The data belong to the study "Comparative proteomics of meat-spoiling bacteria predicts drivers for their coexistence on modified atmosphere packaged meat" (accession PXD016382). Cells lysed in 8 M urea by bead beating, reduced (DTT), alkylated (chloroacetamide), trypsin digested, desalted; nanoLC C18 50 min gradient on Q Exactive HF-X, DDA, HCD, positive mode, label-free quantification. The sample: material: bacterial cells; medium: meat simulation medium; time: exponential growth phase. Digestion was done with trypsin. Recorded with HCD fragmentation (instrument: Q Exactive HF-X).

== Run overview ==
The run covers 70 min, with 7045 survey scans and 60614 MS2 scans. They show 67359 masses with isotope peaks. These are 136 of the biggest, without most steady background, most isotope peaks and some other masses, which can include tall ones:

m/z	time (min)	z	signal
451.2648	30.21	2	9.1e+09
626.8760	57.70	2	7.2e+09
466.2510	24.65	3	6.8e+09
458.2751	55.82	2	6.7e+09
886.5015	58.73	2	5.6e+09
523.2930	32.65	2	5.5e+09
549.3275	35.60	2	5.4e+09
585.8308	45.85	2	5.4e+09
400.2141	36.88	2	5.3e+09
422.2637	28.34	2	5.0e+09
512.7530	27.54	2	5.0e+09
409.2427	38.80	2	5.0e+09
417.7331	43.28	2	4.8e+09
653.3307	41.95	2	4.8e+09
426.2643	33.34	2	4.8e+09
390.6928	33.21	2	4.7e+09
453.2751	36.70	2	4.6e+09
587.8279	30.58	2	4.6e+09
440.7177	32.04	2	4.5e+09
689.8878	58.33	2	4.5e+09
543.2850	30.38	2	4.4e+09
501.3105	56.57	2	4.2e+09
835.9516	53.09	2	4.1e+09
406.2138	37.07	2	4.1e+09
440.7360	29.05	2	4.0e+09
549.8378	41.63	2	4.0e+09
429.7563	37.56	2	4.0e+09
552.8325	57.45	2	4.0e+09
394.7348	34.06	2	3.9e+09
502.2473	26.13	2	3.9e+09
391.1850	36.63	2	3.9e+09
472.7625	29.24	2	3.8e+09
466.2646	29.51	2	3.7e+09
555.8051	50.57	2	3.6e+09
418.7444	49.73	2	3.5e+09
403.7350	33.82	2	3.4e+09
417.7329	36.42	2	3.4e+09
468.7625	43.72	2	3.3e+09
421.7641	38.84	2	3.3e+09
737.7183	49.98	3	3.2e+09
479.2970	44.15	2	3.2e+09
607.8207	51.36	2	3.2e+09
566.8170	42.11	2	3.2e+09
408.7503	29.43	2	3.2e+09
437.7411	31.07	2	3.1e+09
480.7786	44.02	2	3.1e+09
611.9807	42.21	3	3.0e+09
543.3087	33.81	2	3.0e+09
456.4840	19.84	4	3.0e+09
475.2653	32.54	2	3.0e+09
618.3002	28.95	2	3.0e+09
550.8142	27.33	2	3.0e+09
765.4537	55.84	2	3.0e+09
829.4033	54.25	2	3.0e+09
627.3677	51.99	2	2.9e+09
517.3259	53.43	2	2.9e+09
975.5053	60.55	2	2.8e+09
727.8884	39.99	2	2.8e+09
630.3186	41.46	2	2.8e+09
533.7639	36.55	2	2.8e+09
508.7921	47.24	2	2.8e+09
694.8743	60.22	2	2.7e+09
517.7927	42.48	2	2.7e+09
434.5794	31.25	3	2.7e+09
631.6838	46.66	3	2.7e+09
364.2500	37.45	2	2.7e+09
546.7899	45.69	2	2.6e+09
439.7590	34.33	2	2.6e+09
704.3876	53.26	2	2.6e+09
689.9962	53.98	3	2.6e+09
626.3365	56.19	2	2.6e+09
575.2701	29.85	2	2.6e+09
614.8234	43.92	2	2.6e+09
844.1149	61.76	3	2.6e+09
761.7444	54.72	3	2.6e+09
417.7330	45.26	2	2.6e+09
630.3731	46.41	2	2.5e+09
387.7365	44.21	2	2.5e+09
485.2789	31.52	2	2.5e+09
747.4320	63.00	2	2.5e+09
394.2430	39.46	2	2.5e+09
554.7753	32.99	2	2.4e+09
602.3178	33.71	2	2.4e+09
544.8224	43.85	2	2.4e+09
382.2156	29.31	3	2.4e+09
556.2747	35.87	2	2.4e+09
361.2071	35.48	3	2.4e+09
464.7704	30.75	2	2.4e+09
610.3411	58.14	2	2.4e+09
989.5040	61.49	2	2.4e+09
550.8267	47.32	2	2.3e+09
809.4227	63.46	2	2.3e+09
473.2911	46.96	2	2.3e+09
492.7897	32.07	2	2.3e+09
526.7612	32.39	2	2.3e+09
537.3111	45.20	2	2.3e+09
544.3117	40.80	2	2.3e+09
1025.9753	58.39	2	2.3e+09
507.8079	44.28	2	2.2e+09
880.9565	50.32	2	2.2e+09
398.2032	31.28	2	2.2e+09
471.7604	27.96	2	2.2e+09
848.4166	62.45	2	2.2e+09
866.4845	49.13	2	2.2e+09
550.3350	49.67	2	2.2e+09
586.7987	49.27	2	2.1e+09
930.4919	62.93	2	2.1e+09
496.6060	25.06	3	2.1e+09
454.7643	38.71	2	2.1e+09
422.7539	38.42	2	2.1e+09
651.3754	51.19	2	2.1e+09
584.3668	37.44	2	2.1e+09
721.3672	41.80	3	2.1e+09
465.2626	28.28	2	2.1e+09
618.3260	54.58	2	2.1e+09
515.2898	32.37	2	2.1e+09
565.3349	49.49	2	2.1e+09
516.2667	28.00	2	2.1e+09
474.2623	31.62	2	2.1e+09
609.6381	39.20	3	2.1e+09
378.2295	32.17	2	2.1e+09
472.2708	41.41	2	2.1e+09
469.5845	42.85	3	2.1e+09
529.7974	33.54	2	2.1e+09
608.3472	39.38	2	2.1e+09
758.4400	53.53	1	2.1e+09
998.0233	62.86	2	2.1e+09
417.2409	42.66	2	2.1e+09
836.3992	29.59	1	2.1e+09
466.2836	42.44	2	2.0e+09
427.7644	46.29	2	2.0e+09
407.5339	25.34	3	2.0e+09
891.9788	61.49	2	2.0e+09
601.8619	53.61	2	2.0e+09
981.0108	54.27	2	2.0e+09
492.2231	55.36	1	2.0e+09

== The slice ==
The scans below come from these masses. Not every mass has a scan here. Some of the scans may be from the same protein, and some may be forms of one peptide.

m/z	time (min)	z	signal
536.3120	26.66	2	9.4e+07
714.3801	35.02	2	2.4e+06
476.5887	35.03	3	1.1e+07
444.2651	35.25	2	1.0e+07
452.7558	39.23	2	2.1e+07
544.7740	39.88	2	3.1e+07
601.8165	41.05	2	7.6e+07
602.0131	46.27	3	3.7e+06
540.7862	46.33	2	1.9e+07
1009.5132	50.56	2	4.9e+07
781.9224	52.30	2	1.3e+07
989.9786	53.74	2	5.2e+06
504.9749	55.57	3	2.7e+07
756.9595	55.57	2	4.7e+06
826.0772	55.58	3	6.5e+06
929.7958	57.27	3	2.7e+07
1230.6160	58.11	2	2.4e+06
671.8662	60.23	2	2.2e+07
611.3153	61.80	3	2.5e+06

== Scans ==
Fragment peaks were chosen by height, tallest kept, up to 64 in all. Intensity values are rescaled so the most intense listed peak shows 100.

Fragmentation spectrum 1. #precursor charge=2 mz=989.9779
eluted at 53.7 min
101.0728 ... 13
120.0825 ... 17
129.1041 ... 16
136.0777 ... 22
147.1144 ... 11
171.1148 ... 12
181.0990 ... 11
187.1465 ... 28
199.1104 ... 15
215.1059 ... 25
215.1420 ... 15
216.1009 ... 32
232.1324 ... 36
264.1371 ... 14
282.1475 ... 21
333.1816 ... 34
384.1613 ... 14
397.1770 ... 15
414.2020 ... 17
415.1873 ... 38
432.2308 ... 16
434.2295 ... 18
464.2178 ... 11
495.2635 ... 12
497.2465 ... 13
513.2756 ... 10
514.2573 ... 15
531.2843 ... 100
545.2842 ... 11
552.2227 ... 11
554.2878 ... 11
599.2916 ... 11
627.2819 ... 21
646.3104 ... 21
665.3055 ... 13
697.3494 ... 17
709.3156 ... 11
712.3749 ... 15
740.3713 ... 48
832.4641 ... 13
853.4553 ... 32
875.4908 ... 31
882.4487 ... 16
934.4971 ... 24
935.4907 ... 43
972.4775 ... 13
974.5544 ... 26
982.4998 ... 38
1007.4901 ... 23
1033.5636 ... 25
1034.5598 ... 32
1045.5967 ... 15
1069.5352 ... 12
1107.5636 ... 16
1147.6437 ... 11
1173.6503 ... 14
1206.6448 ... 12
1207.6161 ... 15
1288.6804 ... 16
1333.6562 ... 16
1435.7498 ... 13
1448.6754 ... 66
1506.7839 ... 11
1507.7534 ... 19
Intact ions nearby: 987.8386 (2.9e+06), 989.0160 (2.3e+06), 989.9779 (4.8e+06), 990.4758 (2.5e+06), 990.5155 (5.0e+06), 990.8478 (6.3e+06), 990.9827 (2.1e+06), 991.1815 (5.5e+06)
Interpretation: DKGYYILESTYDPTTNV
Confidence: 99%
Source protein: Ribosomal RNA small subunit methyltransferase C (C122C_1518, A0ABM9VAE3)
Interpreted peaks:
| m/z | ion |
|---|---|
| 136.08 | immonium Y |
| 215.11 | y2-NH3+ |
| 232.13 | y2+ |
| 333.18 | y3+ |
| 384.16 | int GYY |
| 414.20 | int PTTN |
| 415.19 | int DPTT |
| 434.23 | y4+ |
| 464.22 | b4+ |
| 497.25 | int GYYI |
| 513.28 | y5-H2O+ |
| 514.26 | y5-NH3+ |
| 531.28 | y5+ |
| 599.29 | a5+ |
| 627.28 | b5+ |
| 646.31 | y6+ |
| 712.37 | a6+ |
| 740.37 | b6+ |
| 853.46 | b7+ |
| 982.50 | b8+ |
| 1069.54 | b9+ |
| 1333.66 | b11+ |
| 1448.68 | b12+ |

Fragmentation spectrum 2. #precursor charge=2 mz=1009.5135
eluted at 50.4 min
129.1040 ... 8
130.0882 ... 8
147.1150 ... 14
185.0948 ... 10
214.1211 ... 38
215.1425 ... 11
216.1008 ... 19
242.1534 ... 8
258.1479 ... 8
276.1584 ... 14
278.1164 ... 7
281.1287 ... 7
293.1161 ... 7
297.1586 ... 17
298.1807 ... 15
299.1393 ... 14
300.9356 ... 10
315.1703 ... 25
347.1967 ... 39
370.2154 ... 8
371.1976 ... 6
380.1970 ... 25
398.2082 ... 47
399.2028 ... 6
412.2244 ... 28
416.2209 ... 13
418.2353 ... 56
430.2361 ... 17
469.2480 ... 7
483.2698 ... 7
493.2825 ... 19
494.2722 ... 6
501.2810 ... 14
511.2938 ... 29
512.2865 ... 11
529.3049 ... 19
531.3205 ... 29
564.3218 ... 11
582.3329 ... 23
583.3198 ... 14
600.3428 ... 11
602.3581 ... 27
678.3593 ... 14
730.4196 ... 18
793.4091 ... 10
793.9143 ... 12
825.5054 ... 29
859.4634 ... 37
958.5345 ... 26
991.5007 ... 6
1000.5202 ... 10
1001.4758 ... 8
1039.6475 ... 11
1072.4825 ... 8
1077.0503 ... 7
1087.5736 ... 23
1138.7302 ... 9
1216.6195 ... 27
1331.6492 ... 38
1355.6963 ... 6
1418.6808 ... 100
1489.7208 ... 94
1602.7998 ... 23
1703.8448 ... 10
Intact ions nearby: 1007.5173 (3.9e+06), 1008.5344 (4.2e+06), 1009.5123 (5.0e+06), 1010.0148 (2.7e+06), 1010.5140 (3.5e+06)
Interpretation: VNTTLASDEEVEQALAAEK
Confidence: 99%
Source protein: 16S rRNA (cytosine(967)-C(5))-methyltransferase (rsmB, A0A9Q3SZ48)
Interpreted peaks:
| m/z | ion |
|---|---|
| 129.10 | y1-H2O+ |
| 130.09 | y1-NH3+ |
| 147.12 | y1+ |
| 214.12 | b2+ |
| 215.14 | int TL |
| 216.10 | int NT |
| 258.15 | y2-H2O+ |
| 276.16 | y2+ |
| 297.16 | b3-H2O+ |
| 315.17 | b3+ |
| 347.20 | y3+ |
| 398.21 | b4-H2O+ |
| 416.22 | b4+ |
| 418.24 | y4+ |
| 430.24 | int NTTL |
| 511.29 | b5-H2O+ |
| 529.30 | b5+ |
| 531.32 | y5+ |
| 582.33 | b6-H2O+ |
| 583.32 | b6-NH3+ |
| 600.34 | b6+ |
| 602.36 | y6+ |
| 730.42 | y7+ |
| 859.46 | y8+ |
| 958.53 | y9+ |
| 1087.57 | y10+ |
| 1216.62 | y11+ |
| 1331.65 | y12+ |
| 1418.68 | y13+ |
| 1489.72 | y14+ |
| 1602.80 | y15+ |
| 1703.84 | y16+ |

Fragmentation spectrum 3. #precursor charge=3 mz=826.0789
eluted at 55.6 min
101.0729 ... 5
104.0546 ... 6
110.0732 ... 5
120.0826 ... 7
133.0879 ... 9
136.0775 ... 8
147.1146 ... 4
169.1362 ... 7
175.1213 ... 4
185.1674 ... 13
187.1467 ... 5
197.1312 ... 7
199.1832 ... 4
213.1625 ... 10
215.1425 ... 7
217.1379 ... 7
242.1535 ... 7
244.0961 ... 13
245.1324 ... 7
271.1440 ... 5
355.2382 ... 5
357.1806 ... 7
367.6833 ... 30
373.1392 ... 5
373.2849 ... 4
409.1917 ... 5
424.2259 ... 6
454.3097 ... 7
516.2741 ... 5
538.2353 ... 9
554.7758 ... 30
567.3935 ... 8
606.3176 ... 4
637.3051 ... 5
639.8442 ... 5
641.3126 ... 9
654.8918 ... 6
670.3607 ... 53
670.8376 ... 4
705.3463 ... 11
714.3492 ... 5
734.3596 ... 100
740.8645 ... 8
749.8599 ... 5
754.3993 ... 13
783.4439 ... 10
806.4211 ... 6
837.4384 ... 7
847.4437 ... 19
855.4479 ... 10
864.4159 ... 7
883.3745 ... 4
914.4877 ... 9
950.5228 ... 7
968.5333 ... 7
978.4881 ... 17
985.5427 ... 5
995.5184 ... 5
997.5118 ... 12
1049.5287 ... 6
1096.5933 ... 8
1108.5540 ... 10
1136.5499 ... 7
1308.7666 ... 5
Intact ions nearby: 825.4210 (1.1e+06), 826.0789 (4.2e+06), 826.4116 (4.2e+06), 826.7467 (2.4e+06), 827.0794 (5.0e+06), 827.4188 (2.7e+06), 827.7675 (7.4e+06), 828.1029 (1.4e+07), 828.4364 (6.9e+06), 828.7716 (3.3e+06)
Interpretation: AFHDGLLTLQDESAMLPVESM(ox)R
Confidence: 99%
Source protein: 16S rRNA (cytosine(967)-C(5))-methyltransferase (rsmB, A0A9Q3SZ48)
Interpreted peaks:
| m/z | ion |
|---|---|
| 101.07 | immonium Q |
| 104.05 | immonium M |
| 110.07 | immonium H |
| 120.08 | immonium F |
| 169.14 | int PV-CO |
| 175.12 | y1+ |
| 187.15 | int LT-CO |
| 197.13 | int PV |
| 215.14 | int LT |
| 242.15 | int LQ |
| 244.10 | int QD |
| 357.18 | int LQD |
| 367.68 | y6++ |
| 373.14 | int QDE |
| 409.19 | y3+ |
| 424.23 | y7++ |
| 538.24 | y4+ |
| 606.32 | b11++ |
| 637.31 | y5+ |
| 641.31 | b6+ |
| 670.36 | y6-CH4SO+ |
| 670.84 | b12++ |
| 705.35 | b13-H2O++ |
| 714.35 | b13++ |
| 734.36 | y6+ |
| 740.86 | b14-H2O++ |
| 754.40 | b7+ |
| 783.44 | y7-CH4SO+ |
| 837.44 | b8-H2O+ |
| 847.44 | y7+ |
| 855.45 | b8+ |
| 914.49 | y8-CH4SO+ |
| 950.52 | b9-H2O+ |
| 968.53 | b9+ |
| 978.49 | y8+ |
| 1049.53 | y9+ |
| 1096.59 | b10+ |
| 1136.55 | y10+ |

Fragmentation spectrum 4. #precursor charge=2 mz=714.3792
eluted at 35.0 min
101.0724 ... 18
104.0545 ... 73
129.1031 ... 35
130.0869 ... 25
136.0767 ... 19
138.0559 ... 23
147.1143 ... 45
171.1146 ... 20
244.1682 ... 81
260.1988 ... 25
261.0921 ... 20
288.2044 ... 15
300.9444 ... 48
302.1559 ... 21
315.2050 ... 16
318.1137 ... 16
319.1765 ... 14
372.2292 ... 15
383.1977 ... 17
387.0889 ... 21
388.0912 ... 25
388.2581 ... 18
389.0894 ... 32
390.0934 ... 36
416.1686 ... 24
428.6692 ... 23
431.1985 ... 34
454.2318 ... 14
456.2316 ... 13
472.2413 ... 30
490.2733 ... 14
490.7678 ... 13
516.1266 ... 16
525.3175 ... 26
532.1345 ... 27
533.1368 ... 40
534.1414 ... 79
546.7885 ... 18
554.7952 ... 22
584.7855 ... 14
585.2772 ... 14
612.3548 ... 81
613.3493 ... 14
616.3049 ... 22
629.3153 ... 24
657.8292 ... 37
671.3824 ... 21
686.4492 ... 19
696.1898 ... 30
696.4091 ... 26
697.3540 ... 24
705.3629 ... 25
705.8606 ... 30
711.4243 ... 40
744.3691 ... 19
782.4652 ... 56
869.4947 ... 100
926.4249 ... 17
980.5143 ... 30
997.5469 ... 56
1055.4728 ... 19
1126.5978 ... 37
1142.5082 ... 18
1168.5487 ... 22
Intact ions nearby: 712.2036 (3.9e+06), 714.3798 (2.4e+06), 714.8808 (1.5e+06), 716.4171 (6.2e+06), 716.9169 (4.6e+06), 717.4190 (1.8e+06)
Interpretation: LGMEQSAVSHQLK
Confidence: 99%
Source protein: Predicted transcriptional regulator (C122C_0771, A0A9Q3XTF3)
Interpreted peaks:
| m/z | ion |
|---|---|
| 101.07 | immonium Q |
| 104.05 | immonium M |
| 129.10 | y1-H2O+ |
| 130.09 | y1-NH3+ |
| 147.11 | y1+ |
| 171.11 | b2+ |
| 260.20 | y2+ |
| 261.09 | int ME |
| 302.16 | b3+ |
| 318.11 | int GME |
| 388.26 | y3+ |
| 431.20 | b4+ |
| 490.27 | y9-H2O++ |
| 490.77 | y9-NH3++ |
| 525.32 | y4+ |
| 554.80 | y10-H2O++ |
| 584.79 | b11++ |
| 612.35 | y5+ |
| 629.32 | y11++ |
| 657.83 | y12++ |
| 705.36 | precursor-H2O++ |
| 705.86 | precursor-NH3++ |
| 711.42 | y6+ |
| 782.47 | y7+ |
| 869.49 | y8+ |
| 980.51 | y9-NH3+ |
| 997.55 | y9+ |
| 1126.60 | y10+ |
| 1168.55 | b11+ |

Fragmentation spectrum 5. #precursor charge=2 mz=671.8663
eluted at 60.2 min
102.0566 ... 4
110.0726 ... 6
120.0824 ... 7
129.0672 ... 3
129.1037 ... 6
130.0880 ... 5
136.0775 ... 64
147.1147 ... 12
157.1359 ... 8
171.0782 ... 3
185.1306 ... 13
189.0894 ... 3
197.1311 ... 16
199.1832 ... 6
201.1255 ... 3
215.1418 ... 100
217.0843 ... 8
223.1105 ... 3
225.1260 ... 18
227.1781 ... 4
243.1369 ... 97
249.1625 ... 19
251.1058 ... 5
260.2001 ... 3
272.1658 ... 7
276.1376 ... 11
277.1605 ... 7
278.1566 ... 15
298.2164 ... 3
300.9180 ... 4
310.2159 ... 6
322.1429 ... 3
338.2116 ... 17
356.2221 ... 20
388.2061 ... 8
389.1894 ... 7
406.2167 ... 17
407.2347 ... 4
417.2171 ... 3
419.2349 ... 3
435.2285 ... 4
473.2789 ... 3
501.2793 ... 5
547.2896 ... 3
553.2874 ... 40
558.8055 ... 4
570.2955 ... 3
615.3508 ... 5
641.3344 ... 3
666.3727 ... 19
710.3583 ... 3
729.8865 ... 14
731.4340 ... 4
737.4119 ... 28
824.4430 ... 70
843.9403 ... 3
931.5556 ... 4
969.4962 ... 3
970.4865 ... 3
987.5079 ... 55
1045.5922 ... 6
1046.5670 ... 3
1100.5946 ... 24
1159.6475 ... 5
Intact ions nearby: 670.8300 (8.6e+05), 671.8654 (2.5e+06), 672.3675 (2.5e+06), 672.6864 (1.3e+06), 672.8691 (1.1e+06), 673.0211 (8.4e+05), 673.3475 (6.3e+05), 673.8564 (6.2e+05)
Interpretation: ELLYSAIFQMK
Confidence: 99%
Source protein: 16S rRNA (cytosine(967)-C(5))-methyltransferase (rsmB, A0A9Q3SZ48)
Interpreted peaks:
| m/z | ion |
|---|---|
| 102.06 | a1+ |
| 120.08 | immonium F |
| 129.10 | y1-H2O+ |
| 130.09 | y1-NH3+ |
| 136.08 | immonium Y |
| 147.11 | y1+ |
| 157.14 | int AI-CO |
| 185.13 | int AI |
| 199.18 | int LL-CO |
| 215.14 | a2+ |
| 223.11 | int YS-CO |
| 225.13 | b2-H2O+ |
| 227.18 | int LL |
| 243.14 | b2+ |
| 249.16 | int LY-CO |
| 251.11 | int YS |
| 272.17 | int SAI |
| 276.14 | int FQ |
| 277.16 | int LY |
| 278.16 | y2+ |
| 322.14 | int YSA |
| 338.21 | b3-H2O+ |
| 356.22 | b3+ |
| 388.21 | y3-H2O+ |
| 389.19 | y3-NH3+ |
| 406.22 | y3+ |
| 419.23 | int SAIF |
| 435.23 | int LYSA |
| 501.28 | b4-H2O+ |
| 553.29 | y4+ |
| 666.37 | y5+ |
| 737.41 | y6+ |
| 824.44 | y7+ |
| 969.50 | y8-H2O+ |
| 970.49 | y8-NH3+ |
| 987.51 | y8+ |
| 1100.59 | y9+ |

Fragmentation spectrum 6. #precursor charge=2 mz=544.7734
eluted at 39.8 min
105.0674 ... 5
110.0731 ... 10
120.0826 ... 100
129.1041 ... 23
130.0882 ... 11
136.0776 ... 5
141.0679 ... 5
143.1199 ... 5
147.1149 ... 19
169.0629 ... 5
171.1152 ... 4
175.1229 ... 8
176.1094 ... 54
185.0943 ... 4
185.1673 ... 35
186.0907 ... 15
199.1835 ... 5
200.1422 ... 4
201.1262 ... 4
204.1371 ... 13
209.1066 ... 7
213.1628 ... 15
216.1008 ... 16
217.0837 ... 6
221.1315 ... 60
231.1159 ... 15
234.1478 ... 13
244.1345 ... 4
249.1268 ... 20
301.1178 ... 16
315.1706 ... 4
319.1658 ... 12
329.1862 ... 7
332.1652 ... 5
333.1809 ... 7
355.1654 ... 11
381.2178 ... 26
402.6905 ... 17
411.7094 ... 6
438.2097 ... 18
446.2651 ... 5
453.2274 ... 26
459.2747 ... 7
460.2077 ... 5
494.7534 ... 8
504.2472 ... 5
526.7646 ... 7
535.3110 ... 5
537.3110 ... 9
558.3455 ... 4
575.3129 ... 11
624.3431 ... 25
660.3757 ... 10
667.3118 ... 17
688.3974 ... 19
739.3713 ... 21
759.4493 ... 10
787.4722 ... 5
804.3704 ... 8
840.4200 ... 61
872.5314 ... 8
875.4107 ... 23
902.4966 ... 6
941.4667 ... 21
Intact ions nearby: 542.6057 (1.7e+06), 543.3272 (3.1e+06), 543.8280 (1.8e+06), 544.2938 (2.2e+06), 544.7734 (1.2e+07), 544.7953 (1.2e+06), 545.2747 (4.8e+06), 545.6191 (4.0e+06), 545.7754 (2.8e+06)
Interpretation: FTTDSGVFSK
Confidence: 99%
Source protein: Ribosomal RNA small subunit methyltransferase C (C122C_1518, A0ABM9VAE3)
Interpreted peaks:
| m/z | ion |
|---|---|
| 120.08 | immonium F |
| 129.10 | y1-H2O+ |
| 130.09 | y1-NH3+ |
| 147.11 | y1+ |
| 217.08 | int TD |
| 221.13 | a2+ |
| 231.12 | b2-H2O+ |
| 234.15 | y2+ |
| 244.13 | int SGV |
| 249.13 | b2+ |
| 332.17 | b3-H2O+ |
| 381.22 | y3+ |
| 411.71 | y8-H2O++ |
| 537.31 | y5+ |
| 624.34 | y6+ |
| 739.37 | y7+ |
| 840.42 | y8+ |
| 941.47 | y9+ |
Probable second peptide in the scan: ANDVIEIEGK (2+, m/z 544.29): b2+ 186.09, y2+ 204.14, b3+ 301.12, y3+ 333.18, y4+ 446.27, y5+ 575.31, y6+ 688.40, y8+ 902.50

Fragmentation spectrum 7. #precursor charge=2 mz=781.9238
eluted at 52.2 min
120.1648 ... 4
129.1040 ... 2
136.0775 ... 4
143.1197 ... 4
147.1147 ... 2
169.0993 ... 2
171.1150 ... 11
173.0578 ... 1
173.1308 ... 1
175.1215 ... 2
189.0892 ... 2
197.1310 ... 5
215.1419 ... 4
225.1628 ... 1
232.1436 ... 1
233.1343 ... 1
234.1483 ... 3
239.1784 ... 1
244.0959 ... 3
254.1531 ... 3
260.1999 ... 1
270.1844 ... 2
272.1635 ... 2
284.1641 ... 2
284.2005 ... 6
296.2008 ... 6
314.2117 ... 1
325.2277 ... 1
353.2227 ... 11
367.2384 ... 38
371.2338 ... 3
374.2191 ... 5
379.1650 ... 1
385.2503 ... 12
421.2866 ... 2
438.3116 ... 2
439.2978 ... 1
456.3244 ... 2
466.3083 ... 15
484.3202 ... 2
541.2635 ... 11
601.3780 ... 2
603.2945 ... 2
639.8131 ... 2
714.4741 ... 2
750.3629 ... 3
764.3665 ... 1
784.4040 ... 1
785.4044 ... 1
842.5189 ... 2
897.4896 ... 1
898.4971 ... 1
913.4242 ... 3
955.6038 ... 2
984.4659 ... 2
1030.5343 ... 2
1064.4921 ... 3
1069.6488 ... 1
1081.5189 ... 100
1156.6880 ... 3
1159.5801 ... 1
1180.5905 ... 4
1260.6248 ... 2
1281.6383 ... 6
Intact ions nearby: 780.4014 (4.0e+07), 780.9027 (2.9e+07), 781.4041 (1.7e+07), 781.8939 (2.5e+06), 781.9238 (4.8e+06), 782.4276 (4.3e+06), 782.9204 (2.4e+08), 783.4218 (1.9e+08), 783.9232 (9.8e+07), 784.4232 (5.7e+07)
Interpretation: N(deam)GAYSNLQLNQVIK
Confidence: 90%
Source protein: 16S rRNA (cytosine(967)-C(5))-methyltransferase (rsmB, A0A9Q3SZ48)
Interpreted peaks:
| m/z | ion |
|---|---|
| 129.10 | y1-H2O+ |
| 136.08 | immonium Y |
| 147.11 | y1+ |
| 173.06 | b2+ |
| 244.10 | b3+ |
| 260.20 | y2+ |
| 601.38 | y5+ |
| 842.52 | y7+ |
| 955.60 | y8+ |
| 1069.65 | y9+ |
| 1156.69 | y10+ |

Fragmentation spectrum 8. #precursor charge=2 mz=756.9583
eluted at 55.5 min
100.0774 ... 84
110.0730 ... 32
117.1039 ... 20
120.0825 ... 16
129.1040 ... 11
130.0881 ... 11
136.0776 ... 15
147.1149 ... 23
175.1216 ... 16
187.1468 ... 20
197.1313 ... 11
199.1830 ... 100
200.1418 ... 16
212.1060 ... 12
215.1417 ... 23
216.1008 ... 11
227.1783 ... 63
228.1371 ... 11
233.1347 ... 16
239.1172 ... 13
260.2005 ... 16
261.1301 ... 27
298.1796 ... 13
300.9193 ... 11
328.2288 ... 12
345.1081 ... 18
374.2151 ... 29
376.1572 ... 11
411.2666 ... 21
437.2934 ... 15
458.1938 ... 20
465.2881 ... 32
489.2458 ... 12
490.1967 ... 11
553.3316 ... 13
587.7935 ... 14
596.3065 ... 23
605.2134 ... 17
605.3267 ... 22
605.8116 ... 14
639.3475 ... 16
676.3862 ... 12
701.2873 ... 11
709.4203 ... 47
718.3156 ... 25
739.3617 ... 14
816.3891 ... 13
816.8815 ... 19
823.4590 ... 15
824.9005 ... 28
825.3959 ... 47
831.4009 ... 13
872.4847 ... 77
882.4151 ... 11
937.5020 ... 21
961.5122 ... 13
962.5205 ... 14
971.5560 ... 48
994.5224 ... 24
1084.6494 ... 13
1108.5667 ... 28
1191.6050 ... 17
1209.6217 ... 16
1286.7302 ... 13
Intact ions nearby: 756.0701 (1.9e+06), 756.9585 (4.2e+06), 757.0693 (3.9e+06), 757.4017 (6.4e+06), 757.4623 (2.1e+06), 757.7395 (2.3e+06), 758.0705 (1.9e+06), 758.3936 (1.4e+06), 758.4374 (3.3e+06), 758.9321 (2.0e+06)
Interpretation: LLTTLVYGVIQHR
Confidence: 99%
Source protein: 16S rRNA (cytosine(967)-C(5))-methyltransferase (rsmB, A0A9Q3SZ48)
Interpreted peaks:
| m/z | ion |
|---|---|
| 110.07 | immonium H |
| 136.08 | immonium Y |
| 175.12 | y1+ |
| 199.18 | a2+ |
| 227.18 | b2+ |
| 328.23 | b3+ |
| 411.27 | b4-H2O+ |
| 553.33 | y4+ |
| 709.42 | y6+ |
| 872.48 | y7+ |
| 971.56 | y8+ |
| 1084.65 | y9+ |
| 1286.73 | y11+ |

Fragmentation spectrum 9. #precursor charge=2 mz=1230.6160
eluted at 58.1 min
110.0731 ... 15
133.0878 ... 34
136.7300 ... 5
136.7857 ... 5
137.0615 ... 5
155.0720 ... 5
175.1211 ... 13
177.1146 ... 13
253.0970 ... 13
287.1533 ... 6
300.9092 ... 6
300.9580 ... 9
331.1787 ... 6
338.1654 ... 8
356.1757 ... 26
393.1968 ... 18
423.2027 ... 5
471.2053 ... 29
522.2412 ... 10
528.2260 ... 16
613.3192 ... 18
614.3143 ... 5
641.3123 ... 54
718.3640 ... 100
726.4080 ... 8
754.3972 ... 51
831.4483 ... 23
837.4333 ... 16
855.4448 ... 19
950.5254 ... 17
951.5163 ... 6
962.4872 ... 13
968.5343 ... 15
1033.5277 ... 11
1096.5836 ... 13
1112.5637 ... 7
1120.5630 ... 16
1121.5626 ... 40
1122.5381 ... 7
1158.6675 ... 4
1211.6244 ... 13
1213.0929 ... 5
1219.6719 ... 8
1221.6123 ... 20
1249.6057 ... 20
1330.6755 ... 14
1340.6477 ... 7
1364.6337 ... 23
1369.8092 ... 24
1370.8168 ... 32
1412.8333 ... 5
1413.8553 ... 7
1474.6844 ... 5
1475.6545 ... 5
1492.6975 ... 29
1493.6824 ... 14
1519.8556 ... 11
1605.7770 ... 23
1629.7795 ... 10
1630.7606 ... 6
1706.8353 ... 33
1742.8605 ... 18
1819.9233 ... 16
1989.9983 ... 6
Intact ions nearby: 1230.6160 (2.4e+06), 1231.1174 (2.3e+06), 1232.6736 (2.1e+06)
Compared with scan 3, the neutral mass is about 16.00 Da lighter. The peaks in common include scan 3's b6+, b7+, b8+, b9+, b10+ and y1+. Moved by the same mass: scan 3's y3+ to 393.20, y4+ to 522.24, y6+ to 718.36, y7+ to 831.45, y8+ to 962.49.
Interpretation: AFHDGLLTLQDESAMLPVESMR
Confidence: 99%
Source protein: 16S rRNA (cytosine(967)-C(5))-methyltransferase (rsmB, A0A9Q3SZ48)
Interpreted peaks:
| m/z | ion |
|---|---|
| 110.07 | immonium H |
| 175.12 | y1+ |
| 253.10 | int HD |
| 338.17 | b3-H2O+ |
| 356.18 | b3+ |
| 393.20 | y3+ |
| 423.20 | int HDGL |
| 471.21 | b4+ |
| 522.24 | y4+ |
| 528.23 | b5+ |
| 613.32 | a6+ |
| 641.31 | b6+ |
| 718.36 | y6+ |
| 754.40 | b7+ |
| 831.45 | y7+ |
| 837.43 | b8-H2O+ |
| 855.44 | b8+ |
| 950.53 | b9-H2O+ |
| 962.49 | y8+ |
| 968.53 | b9+ |
| 1033.53 | y9+ |
| 1096.58 | b10+ |
| 1112.56 | y20-H2O++ |
| 1120.56 | y10+ |
| 1121.56 | y20++ |
| 1211.62 | b11+ |
| 1221.61 | precursor-H2O++ |
| 1249.61 | y11+ |
| 1364.63 | y12+ |
| 1474.68 | y13-H2O+ |
| 1475.65 | y13-NH3+ |
| 1492.70 | y13+ |
| 1605.78 | y14+ |
| 1629.78 | b15+ |
| 1706.84 | y15+ |
| 1742.86 | b16+ |
| 1819.92 | y16+ |

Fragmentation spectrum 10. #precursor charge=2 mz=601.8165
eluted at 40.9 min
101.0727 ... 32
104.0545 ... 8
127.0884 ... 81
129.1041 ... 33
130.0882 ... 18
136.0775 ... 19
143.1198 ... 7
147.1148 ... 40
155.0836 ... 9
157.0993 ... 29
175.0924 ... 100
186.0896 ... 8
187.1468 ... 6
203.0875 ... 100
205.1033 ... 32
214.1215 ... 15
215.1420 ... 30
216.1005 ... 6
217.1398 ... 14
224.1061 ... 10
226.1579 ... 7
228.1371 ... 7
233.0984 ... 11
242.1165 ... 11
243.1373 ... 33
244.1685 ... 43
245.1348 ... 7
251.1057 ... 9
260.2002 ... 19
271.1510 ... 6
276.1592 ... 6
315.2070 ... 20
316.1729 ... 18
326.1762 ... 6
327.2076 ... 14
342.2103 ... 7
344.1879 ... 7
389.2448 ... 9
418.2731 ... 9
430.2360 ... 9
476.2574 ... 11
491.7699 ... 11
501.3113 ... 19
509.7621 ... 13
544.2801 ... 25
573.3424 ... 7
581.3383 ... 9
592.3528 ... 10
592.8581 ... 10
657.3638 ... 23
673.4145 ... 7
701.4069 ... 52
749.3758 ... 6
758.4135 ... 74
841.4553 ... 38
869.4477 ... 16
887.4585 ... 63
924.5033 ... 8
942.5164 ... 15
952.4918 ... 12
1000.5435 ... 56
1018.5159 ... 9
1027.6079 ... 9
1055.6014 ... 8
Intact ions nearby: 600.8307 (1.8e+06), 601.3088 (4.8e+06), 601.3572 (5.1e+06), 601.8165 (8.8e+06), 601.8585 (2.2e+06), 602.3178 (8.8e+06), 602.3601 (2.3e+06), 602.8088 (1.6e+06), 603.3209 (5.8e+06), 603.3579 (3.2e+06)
Interpretation: AMLETINDAPK
Confidence: 99%
Source protein: 16S rRNA (cytosine(967)-C(5))-methyltransferase (rsmB, A0A9Q3SZ48)
Interpreted peaks:
| m/z | ion |
|---|---|
| 104.05 | immonium M |
| 129.10 | y1-H2O+ |
| 130.09 | y1-NH3+ |
| 147.11 | y1+ |
| 175.09 | a2+ |
| 187.15 | int TI-CO |
| 203.09 | b2+ |
| 215.14 | int TI |
| 217.14 | int ML-CO |
| 226.16 | y2-H2O+ |
| 228.14 | int IN |
| 243.14 | int LE |
| 244.17 | y2+ |
| 245.13 | int ML |
| 315.21 | y3+ |
| 316.17 | b3+ |
| 326.18 | int LET-H2O |
| 344.19 | int LET |
| 430.24 | y4+ |
| 491.77 | y9-H2O++ |
| 544.28 | y5+ |
| 657.36 | y6+ |
| 758.41 | y7+ |
| 869.45 | y8-H2O+ |
| 887.46 | y8+ |
| 1000.54 | y9+ |

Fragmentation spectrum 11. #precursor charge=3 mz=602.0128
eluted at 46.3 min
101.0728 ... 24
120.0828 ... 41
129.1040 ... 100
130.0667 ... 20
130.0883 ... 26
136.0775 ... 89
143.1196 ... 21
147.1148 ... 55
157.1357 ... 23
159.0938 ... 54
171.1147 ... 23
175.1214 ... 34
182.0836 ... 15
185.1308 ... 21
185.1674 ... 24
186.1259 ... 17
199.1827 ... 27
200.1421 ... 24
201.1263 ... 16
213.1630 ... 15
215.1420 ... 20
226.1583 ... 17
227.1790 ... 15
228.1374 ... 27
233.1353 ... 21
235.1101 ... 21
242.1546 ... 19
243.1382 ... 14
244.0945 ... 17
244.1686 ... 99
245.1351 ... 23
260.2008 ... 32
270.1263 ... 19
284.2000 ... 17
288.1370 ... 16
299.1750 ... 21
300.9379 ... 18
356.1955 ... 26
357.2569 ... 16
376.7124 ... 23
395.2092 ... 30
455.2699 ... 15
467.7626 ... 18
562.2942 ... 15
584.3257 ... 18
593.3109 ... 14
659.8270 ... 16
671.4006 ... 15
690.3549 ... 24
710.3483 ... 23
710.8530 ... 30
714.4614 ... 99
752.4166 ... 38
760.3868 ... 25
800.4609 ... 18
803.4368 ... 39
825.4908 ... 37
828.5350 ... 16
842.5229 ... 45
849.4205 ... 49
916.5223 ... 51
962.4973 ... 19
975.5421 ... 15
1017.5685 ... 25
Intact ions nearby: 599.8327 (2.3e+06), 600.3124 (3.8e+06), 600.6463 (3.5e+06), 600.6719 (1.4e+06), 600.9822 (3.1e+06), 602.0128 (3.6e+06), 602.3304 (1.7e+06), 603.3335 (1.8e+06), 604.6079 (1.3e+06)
Against scan 7, this peptide measures about 241.18 Da heavier. Shared peaks include scan 7's y1+, y2+ and y7+.
Interpretation: IKN(deam)GAYSNLQLNQVIK
Confidence: 70%
Other candidates: IKNGAYSN(deam)LQLNQVIK (prob. 10%)
The site of the modification is ambiguous.
Source protein: 16S rRNA (cytosine(967)-C(5))-methyltransferase (rsmB, A0A9Q3SZ48)
Interpreted peaks (first sequence):
| m/z | ion |
|---|---|
| 101.07 | immonium Q |
| 129.10 | y1-H2O+ |
| 130.09 | y1-NH3+ |
| 136.08 | immonium Y |
| 147.11 | y1+ |
| 244.09 | int N(deam)GA |
| 244.17 | y4++ |
| 260.20 | y2+ |
| 356.20 | int NLQ |
| 455.27 | int LNQV |
| 714.46 | y6+ |
| 825.49 | y7-NH3+ |
| 842.52 | y7+ |
| 849.42 | b8+ |
| 962.50 | b9+ |

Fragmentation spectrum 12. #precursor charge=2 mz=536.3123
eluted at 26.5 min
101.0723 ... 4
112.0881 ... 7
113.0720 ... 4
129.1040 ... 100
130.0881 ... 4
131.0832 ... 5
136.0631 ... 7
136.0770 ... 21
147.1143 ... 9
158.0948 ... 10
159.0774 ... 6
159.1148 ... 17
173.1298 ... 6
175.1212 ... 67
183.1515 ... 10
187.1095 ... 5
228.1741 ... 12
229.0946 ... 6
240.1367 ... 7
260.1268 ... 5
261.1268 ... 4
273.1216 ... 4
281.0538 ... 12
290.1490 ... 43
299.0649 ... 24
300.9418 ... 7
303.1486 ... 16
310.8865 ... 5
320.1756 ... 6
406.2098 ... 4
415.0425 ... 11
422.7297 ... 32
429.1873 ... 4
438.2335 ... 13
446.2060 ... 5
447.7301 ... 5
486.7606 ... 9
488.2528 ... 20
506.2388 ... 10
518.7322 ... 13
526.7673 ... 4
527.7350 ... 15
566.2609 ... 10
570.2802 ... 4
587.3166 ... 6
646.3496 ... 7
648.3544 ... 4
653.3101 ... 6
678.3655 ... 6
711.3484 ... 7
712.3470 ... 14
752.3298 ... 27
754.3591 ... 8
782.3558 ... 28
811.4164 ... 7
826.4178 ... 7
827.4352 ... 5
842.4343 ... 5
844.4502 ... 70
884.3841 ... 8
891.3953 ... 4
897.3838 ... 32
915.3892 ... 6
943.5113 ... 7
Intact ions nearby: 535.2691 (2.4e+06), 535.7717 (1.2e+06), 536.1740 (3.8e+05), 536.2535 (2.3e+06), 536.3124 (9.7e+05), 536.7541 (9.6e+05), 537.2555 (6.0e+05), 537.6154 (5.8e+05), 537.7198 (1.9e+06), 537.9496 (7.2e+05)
Interpretation: KVPTEIEQK
Confidence: 98%
Source protein: 16S rRNA (cytosine(967)-C(5))-methyltransferase (rsmB, A0A9Q3SZ48)
Interpreted peaks:
| m/z | ion |
|---|---|
| 101.07 | immonium Q |
| 129.10 | y1-H2O+ |
| 130.09 | y1-NH3+ |
| 147.11 | y1+ |
| 228.17 | b2+ |
| 422.73 | y7++ |
| 646.35 | y5+ |
| 844.45 | y7+ |
| 943.51 | y8+ |
Probable second peptide in the scan: YRGEFEDR (2+, m/z 536.25): y1+ 175.12, y2+ 290.15, b2+ 320.18, b4+ 506.24, y4+ 566.26, b5+ 653.31, y6+ 752.33, b6+ 782.36, b7+ 897.38

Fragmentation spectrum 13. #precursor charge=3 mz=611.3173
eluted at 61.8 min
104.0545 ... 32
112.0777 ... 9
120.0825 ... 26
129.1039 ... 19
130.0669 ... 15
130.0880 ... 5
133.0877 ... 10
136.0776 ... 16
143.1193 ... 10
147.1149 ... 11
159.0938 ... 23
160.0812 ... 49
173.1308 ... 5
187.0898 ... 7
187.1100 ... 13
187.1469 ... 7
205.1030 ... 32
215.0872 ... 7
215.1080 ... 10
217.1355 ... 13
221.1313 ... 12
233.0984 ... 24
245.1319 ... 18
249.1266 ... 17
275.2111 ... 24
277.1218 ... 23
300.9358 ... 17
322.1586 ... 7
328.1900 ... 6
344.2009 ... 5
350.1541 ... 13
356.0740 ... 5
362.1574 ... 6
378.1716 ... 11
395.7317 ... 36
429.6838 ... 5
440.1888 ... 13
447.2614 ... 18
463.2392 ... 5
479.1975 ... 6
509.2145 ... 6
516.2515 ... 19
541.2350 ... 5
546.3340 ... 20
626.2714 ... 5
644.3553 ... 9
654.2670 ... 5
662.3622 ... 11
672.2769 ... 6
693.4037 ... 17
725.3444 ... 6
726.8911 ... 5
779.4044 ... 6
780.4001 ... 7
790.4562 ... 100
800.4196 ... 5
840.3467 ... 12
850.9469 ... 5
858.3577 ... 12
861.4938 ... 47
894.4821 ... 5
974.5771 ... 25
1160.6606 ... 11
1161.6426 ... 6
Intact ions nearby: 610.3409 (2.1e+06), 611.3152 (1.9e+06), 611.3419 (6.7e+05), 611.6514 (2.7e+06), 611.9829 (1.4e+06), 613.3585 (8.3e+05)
Interpretation: MTFEYWLAPFVGDKK
Confidence: 99%
Source protein: 16S rRNA (cytosine(967)-C(5))-methyltransferase (rsmB, A0A9Q3SZ48)
Interpreted peaks:
| m/z | ion |
|---|---|
| 104.05 | immonium M |
| 120.08 | immonium F |
| 129.10 | y1-H2O+ |
| 130.09 | y1-NH3+ |
| 136.08 | immonium Y |
| 147.11 | y1+ |
| 159.09 | immonium W |
| 187.11 | y3-NH3++ |
| 205.10 | a2+ |
| 215.09 | b2-H2O+ |
| 217.14 | int PF-CO |
| 221.13 | int TF-CO |
| 233.10 | b2+ |
| 245.13 | int PF |
| 249.13 | int TF |
| 275.21 | y2+ |
| 277.12 | int FE |
| 322.16 | int YW-CO |
| 344.20 | int PFV |
| 350.15 | int YW |
| 362.16 | b3-H2O+ |
| 378.17 | int TFE |
| 395.73 | y7++ |
| 440.19 | int FEY |
| 447.26 | y4+ |
| 463.24 | int YWL |
| 479.20 | int EYW |
| 509.21 | b4+ |
| 516.25 | int PFVGD |
| 541.24 | int TFEY |
| 546.33 | y5+ |
| 626.27 | int FEYW |
| 654.27 | b5-H2O+ |
| 662.36 | y11++ |
| 672.28 | b5+ |
| 693.40 | y6+ |
| 726.89 | y12++ |
| 790.46 | y7+ |
| 800.42 | y13++ |
| 840.35 | b6-H2O+ |
| 850.95 | y14++ |
| 858.36 | b6+ |
| 861.49 | y8+ |
| 974.58 | y9+ |
| 1160.66 | y10+ |

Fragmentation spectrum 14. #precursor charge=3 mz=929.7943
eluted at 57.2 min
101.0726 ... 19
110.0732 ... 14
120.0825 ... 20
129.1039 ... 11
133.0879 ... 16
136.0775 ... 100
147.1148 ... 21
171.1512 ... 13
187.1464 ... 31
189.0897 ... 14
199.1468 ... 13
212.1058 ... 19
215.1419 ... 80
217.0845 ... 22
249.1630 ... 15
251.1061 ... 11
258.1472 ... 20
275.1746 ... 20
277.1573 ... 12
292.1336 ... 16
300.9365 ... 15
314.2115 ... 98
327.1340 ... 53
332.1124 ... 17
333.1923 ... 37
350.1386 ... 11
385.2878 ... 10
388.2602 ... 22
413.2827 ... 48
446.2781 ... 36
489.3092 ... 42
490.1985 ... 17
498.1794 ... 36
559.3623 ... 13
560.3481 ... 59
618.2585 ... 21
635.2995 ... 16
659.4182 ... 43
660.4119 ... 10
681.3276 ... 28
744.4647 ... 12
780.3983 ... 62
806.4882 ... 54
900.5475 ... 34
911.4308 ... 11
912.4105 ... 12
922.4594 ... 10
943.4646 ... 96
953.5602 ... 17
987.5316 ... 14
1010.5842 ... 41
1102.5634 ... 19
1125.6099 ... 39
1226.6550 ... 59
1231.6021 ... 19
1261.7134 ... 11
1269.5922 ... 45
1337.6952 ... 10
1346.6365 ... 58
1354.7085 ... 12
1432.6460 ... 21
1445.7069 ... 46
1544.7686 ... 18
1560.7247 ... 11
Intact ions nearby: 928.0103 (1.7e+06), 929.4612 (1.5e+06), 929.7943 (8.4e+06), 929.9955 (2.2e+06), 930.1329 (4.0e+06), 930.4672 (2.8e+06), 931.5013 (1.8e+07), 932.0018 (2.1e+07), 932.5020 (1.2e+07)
Interpretation: SEDVLHVYPNDYQTDGFFVATLQK via the M+1 peak
Confidence: 99%
Source protein: 16S rRNA (cytosine(967)-C(5))-methyltransferase (rsmB, A0A9Q3SZ48)
Interpreted peaks:
| m/z | ion |
|---|---|
| 101.07 | immonium Q |
| 110.07 | immonium H |
| 120.08 | immonium F |
| 129.10 | y1-H2O+ |
| 136.08 | immonium Y |
| 147.11 | y1+ |
| 187.15 | int TL-CO |
| 189.09 | a2+ |
| 212.11 | int PN |
| 215.14 | int TL |
| 217.08 | b2+ |
| 258.15 | y2-NH3+ |
| 275.17 | y2+ |
| 292.13 | int YQ |
| 327.13 | int PND |
| 332.11 | b3+ |
| 388.26 | y3+ |
| 489.31 | y4+ |
| 490.20 | int YPND |
| 560.35 | y5+ |
| 618.26 | int PNDYQ |
| 635.30 | b11++ |
| 659.42 | y6+ |
| 681.33 | b6+ |
| 780.40 | b7+ |
| 806.49 | y7+ |
| 922.46 | y16++ |
| 943.46 | b8+ |
| 953.56 | y8+ |
| 1010.58 | y9+ |
| 1125.61 | y10+ |
| 1226.66 | y11+ |
| 1269.59 | b11+ |
| 1337.70 | y12-NH3+ |
| 1354.71 | y12+ |
| 1432.65 | b12+ |
| 1560.72 | b13+ |

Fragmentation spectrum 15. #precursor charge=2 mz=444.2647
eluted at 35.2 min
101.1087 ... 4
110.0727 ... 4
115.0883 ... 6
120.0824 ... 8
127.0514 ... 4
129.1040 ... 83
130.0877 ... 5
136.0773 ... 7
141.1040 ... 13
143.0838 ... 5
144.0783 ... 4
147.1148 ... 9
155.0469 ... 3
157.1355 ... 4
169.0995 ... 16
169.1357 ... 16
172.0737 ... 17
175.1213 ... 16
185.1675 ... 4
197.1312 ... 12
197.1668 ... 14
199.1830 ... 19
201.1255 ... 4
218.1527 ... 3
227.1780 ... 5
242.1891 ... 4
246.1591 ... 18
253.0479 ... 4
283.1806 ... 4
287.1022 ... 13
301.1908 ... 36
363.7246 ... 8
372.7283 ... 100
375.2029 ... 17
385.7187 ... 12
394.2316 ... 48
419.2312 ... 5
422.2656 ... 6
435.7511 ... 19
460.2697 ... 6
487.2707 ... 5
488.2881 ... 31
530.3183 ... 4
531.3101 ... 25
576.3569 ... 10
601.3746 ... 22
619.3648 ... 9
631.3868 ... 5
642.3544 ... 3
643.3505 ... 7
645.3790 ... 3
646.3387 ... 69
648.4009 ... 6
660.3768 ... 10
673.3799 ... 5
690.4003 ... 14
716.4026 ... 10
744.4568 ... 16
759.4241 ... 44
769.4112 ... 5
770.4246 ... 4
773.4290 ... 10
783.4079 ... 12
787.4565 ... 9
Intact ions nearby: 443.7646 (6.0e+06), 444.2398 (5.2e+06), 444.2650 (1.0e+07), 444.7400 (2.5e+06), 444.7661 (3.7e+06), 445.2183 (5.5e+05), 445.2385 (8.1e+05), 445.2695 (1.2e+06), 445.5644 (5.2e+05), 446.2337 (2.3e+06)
Interpretation: KIDAWVR
Confidence: 99%
Source protein: 16S rRNA (cytosine(967)-C(5))-methyltransferase (rsmB, A0A9Q3SZ48)
Interpreted peaks:
| m/z | ion |
|---|---|
| 101.11 | a1+ |
| 175.12 | y1+ |
| 242.19 | b2+ |
| 435.75 | precursor-NH3++ |
| 460.27 | y3+ |
| 531.31 | y4+ |
| 646.34 | y5+ |
| 759.42 | y6+ |
Probable second peptide in the scan: NGDILEAR (2+, m/z 444.24): b2+ 172.07, y2+ 246.16, b3+ 287.10, y3+ 375.20, y4+ 488.29, y5+ 601.37, y6+ 716.40, y7+ 773.43

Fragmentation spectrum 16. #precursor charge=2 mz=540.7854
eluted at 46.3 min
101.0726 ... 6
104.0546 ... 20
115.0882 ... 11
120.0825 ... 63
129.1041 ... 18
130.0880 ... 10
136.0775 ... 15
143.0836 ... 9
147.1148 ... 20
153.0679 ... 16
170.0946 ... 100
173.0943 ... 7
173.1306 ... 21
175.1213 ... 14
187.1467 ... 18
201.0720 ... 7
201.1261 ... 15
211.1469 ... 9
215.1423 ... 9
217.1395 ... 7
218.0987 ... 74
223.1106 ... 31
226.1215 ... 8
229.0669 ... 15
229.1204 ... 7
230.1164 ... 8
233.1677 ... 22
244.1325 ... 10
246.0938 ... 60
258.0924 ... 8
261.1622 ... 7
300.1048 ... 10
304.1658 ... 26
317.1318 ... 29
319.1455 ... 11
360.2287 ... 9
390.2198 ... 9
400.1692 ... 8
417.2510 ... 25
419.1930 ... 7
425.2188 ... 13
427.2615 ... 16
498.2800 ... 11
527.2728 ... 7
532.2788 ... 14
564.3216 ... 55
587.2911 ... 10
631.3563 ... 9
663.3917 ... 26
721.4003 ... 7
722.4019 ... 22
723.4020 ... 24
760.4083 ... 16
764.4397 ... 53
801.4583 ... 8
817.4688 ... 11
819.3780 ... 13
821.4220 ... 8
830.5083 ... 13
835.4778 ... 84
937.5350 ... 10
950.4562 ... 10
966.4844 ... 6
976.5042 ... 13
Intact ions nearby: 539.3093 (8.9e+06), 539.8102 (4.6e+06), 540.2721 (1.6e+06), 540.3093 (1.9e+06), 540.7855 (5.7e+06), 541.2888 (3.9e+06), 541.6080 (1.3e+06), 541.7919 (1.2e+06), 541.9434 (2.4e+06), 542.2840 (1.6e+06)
Interpretation: NMATVFGNVK
Confidence: 98%
Source protein: Ribosomal RNA small subunit methyltransferase C (C122C_1518, A0ABM9VAE3)
Interpreted peaks:
| m/z | ion |
|---|---|
| 104.05 | immonium M |
| 120.08 | immonium F |
| 129.10 | y1-H2O+ |
| 130.09 | y1-NH3+ |
| 147.11 | y1+ |
| 173.09 | int AT |
| 173.13 | int TV-CO |
| 201.13 | int TV |
| 218.10 | a2+ |
| 229.07 | b2-NH3+ |
| 246.09 | b2+ |
| 300.10 | b3-NH3+ |
| 317.13 | b3+ |
| 319.15 | int FGN |
| 360.23 | y3+ |
| 400.17 | b4-H2O+ |
| 417.25 | y4+ |
| 564.32 | y5+ |
| 663.39 | y6+ |
| 764.44 | y7+ |
| 817.47 | y8-H2O+ |
| 835.48 | y8+ |

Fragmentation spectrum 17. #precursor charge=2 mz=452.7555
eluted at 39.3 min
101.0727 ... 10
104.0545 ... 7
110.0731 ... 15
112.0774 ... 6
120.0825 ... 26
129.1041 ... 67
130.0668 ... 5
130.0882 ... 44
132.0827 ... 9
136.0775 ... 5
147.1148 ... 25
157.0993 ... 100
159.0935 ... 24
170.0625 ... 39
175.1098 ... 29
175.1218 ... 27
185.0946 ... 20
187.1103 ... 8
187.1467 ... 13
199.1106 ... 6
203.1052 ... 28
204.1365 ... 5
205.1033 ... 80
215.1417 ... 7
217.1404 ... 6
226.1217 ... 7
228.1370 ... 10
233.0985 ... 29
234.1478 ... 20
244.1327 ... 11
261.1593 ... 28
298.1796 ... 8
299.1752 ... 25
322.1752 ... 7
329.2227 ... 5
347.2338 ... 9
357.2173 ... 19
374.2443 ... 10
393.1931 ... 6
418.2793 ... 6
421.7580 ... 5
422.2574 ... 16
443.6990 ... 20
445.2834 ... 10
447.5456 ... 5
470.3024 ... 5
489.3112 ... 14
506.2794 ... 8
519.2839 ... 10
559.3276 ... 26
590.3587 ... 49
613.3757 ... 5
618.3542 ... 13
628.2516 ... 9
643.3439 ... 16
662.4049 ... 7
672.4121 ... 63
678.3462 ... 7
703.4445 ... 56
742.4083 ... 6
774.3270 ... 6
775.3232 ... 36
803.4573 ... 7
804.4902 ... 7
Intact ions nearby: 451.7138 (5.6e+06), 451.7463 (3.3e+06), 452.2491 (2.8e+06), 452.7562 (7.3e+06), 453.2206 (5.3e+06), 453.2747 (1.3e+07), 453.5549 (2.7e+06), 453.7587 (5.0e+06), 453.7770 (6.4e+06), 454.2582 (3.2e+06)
Interpretation: TMLNALNK
Confidence: 99%
Source protein: Ribosomal RNA small subunit methyltransferase C (C122C_1518, A0ABM9VAE3)
Interpreted peaks:
| m/z | ion |
|---|---|
| 104.05 | immonium M |
| 129.10 | y1-H2O+ |
| 130.09 | y1-NH3+ |
| 147.11 | y1+ |
| 205.10 | a2+ |
| 233.10 | b2+ |
| 244.13 | y2-NH3+ |
| 261.16 | y2+ |
| 299.18 | int LNA |
| 357.22 | y3-NH3+ |
| 374.24 | y3+ |
| 445.28 | y4+ |
| 559.33 | y5+ |
| 672.41 | y6+ |
| 803.46 | y7+ |
Probable second peptide in the scan: TTLTAAISK (2+, m/z 453.27): b2+ 203.11, y2+ 234.15, y3+ 347.23, y5+ 489.31, y6+ 590.36, y7+ 703.44, y8+ 804.49

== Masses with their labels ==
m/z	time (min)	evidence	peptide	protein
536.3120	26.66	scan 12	KVPTEIEQK	rsmB
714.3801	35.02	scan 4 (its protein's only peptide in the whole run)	LGMEQSAVSHQLK	Predicted transcriptional regulator (A0A9Q3XTF3) (rests on one peptide)
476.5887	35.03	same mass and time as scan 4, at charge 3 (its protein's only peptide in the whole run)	LGMEQSAVSHQLK	Predicted transcriptional regulator (A0A9Q3XTF3) (rests on one peptide)
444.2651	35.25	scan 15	KIDAWVR	rsmB
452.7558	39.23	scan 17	TMLNALNK	Ribosomal RNA small subunit methyltransferase C (A0ABM9VAE3)
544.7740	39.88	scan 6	FTTDSGVFSK	Ribosomal RNA small subunit methyltransferase C (A0ABM9VAE3)
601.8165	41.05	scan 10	AMLETINDAPK	rsmB
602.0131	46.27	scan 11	IKN(deam)GAYSNLQLNQVIK (site uncertain)	rsmB
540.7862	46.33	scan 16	NMATVFGNVK	Ribosomal RNA small subunit methyltransferase C (A0ABM9VAE3)
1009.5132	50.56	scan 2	VNTTLASDEEVEQALAAEK	rsmB
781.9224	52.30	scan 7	N(deam)GAYSNLQLNQVIK	rsmB
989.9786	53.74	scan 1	DKGYYILESTYDPTTNV	Ribosomal RNA small subunit methyltransferase C (A0ABM9VAE3)
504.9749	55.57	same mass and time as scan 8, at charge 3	LLTTLVYGVIQHR	rsmB
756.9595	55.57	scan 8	LLTTLVYGVIQHR	rsmB
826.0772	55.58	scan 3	AFHDGLLTLQDESAMLPVESM(ox)R	rsmB
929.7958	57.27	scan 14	SEDVLHVYPNDYQTDGFFVATLQK via the M+1 peak	rsmB
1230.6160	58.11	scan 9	AFHDGLLTLQDESAMLPVESMR	rsmB
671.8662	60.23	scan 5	ELLYSAIFQMK	rsmB
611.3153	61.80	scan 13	MTFEYWLAPFVGDKK	rsmB

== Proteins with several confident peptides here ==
- Scans 1, 6, 16 and 17: 4 peptides of Ribosomal RNA small subunit methyltransferase C (C122C_1518, A0ABM9VAE3). These scans cover residues 38-47, 56-63, 183-192 and 197-213 of its 213 residues.
- Scans 2, 3, 5, 7, 8, 9, 10, 11, 12, 13, 14 and 15: 11 peptides of 16S rRNA (cytosine(967)-C(5))-methyltransferase (rsmB, A0A9Q3SZ48). These scans cover residues 22-37, 48-92, 172-182, 187-205, 230-251, 318-326 and 423-446 of its 453 residues.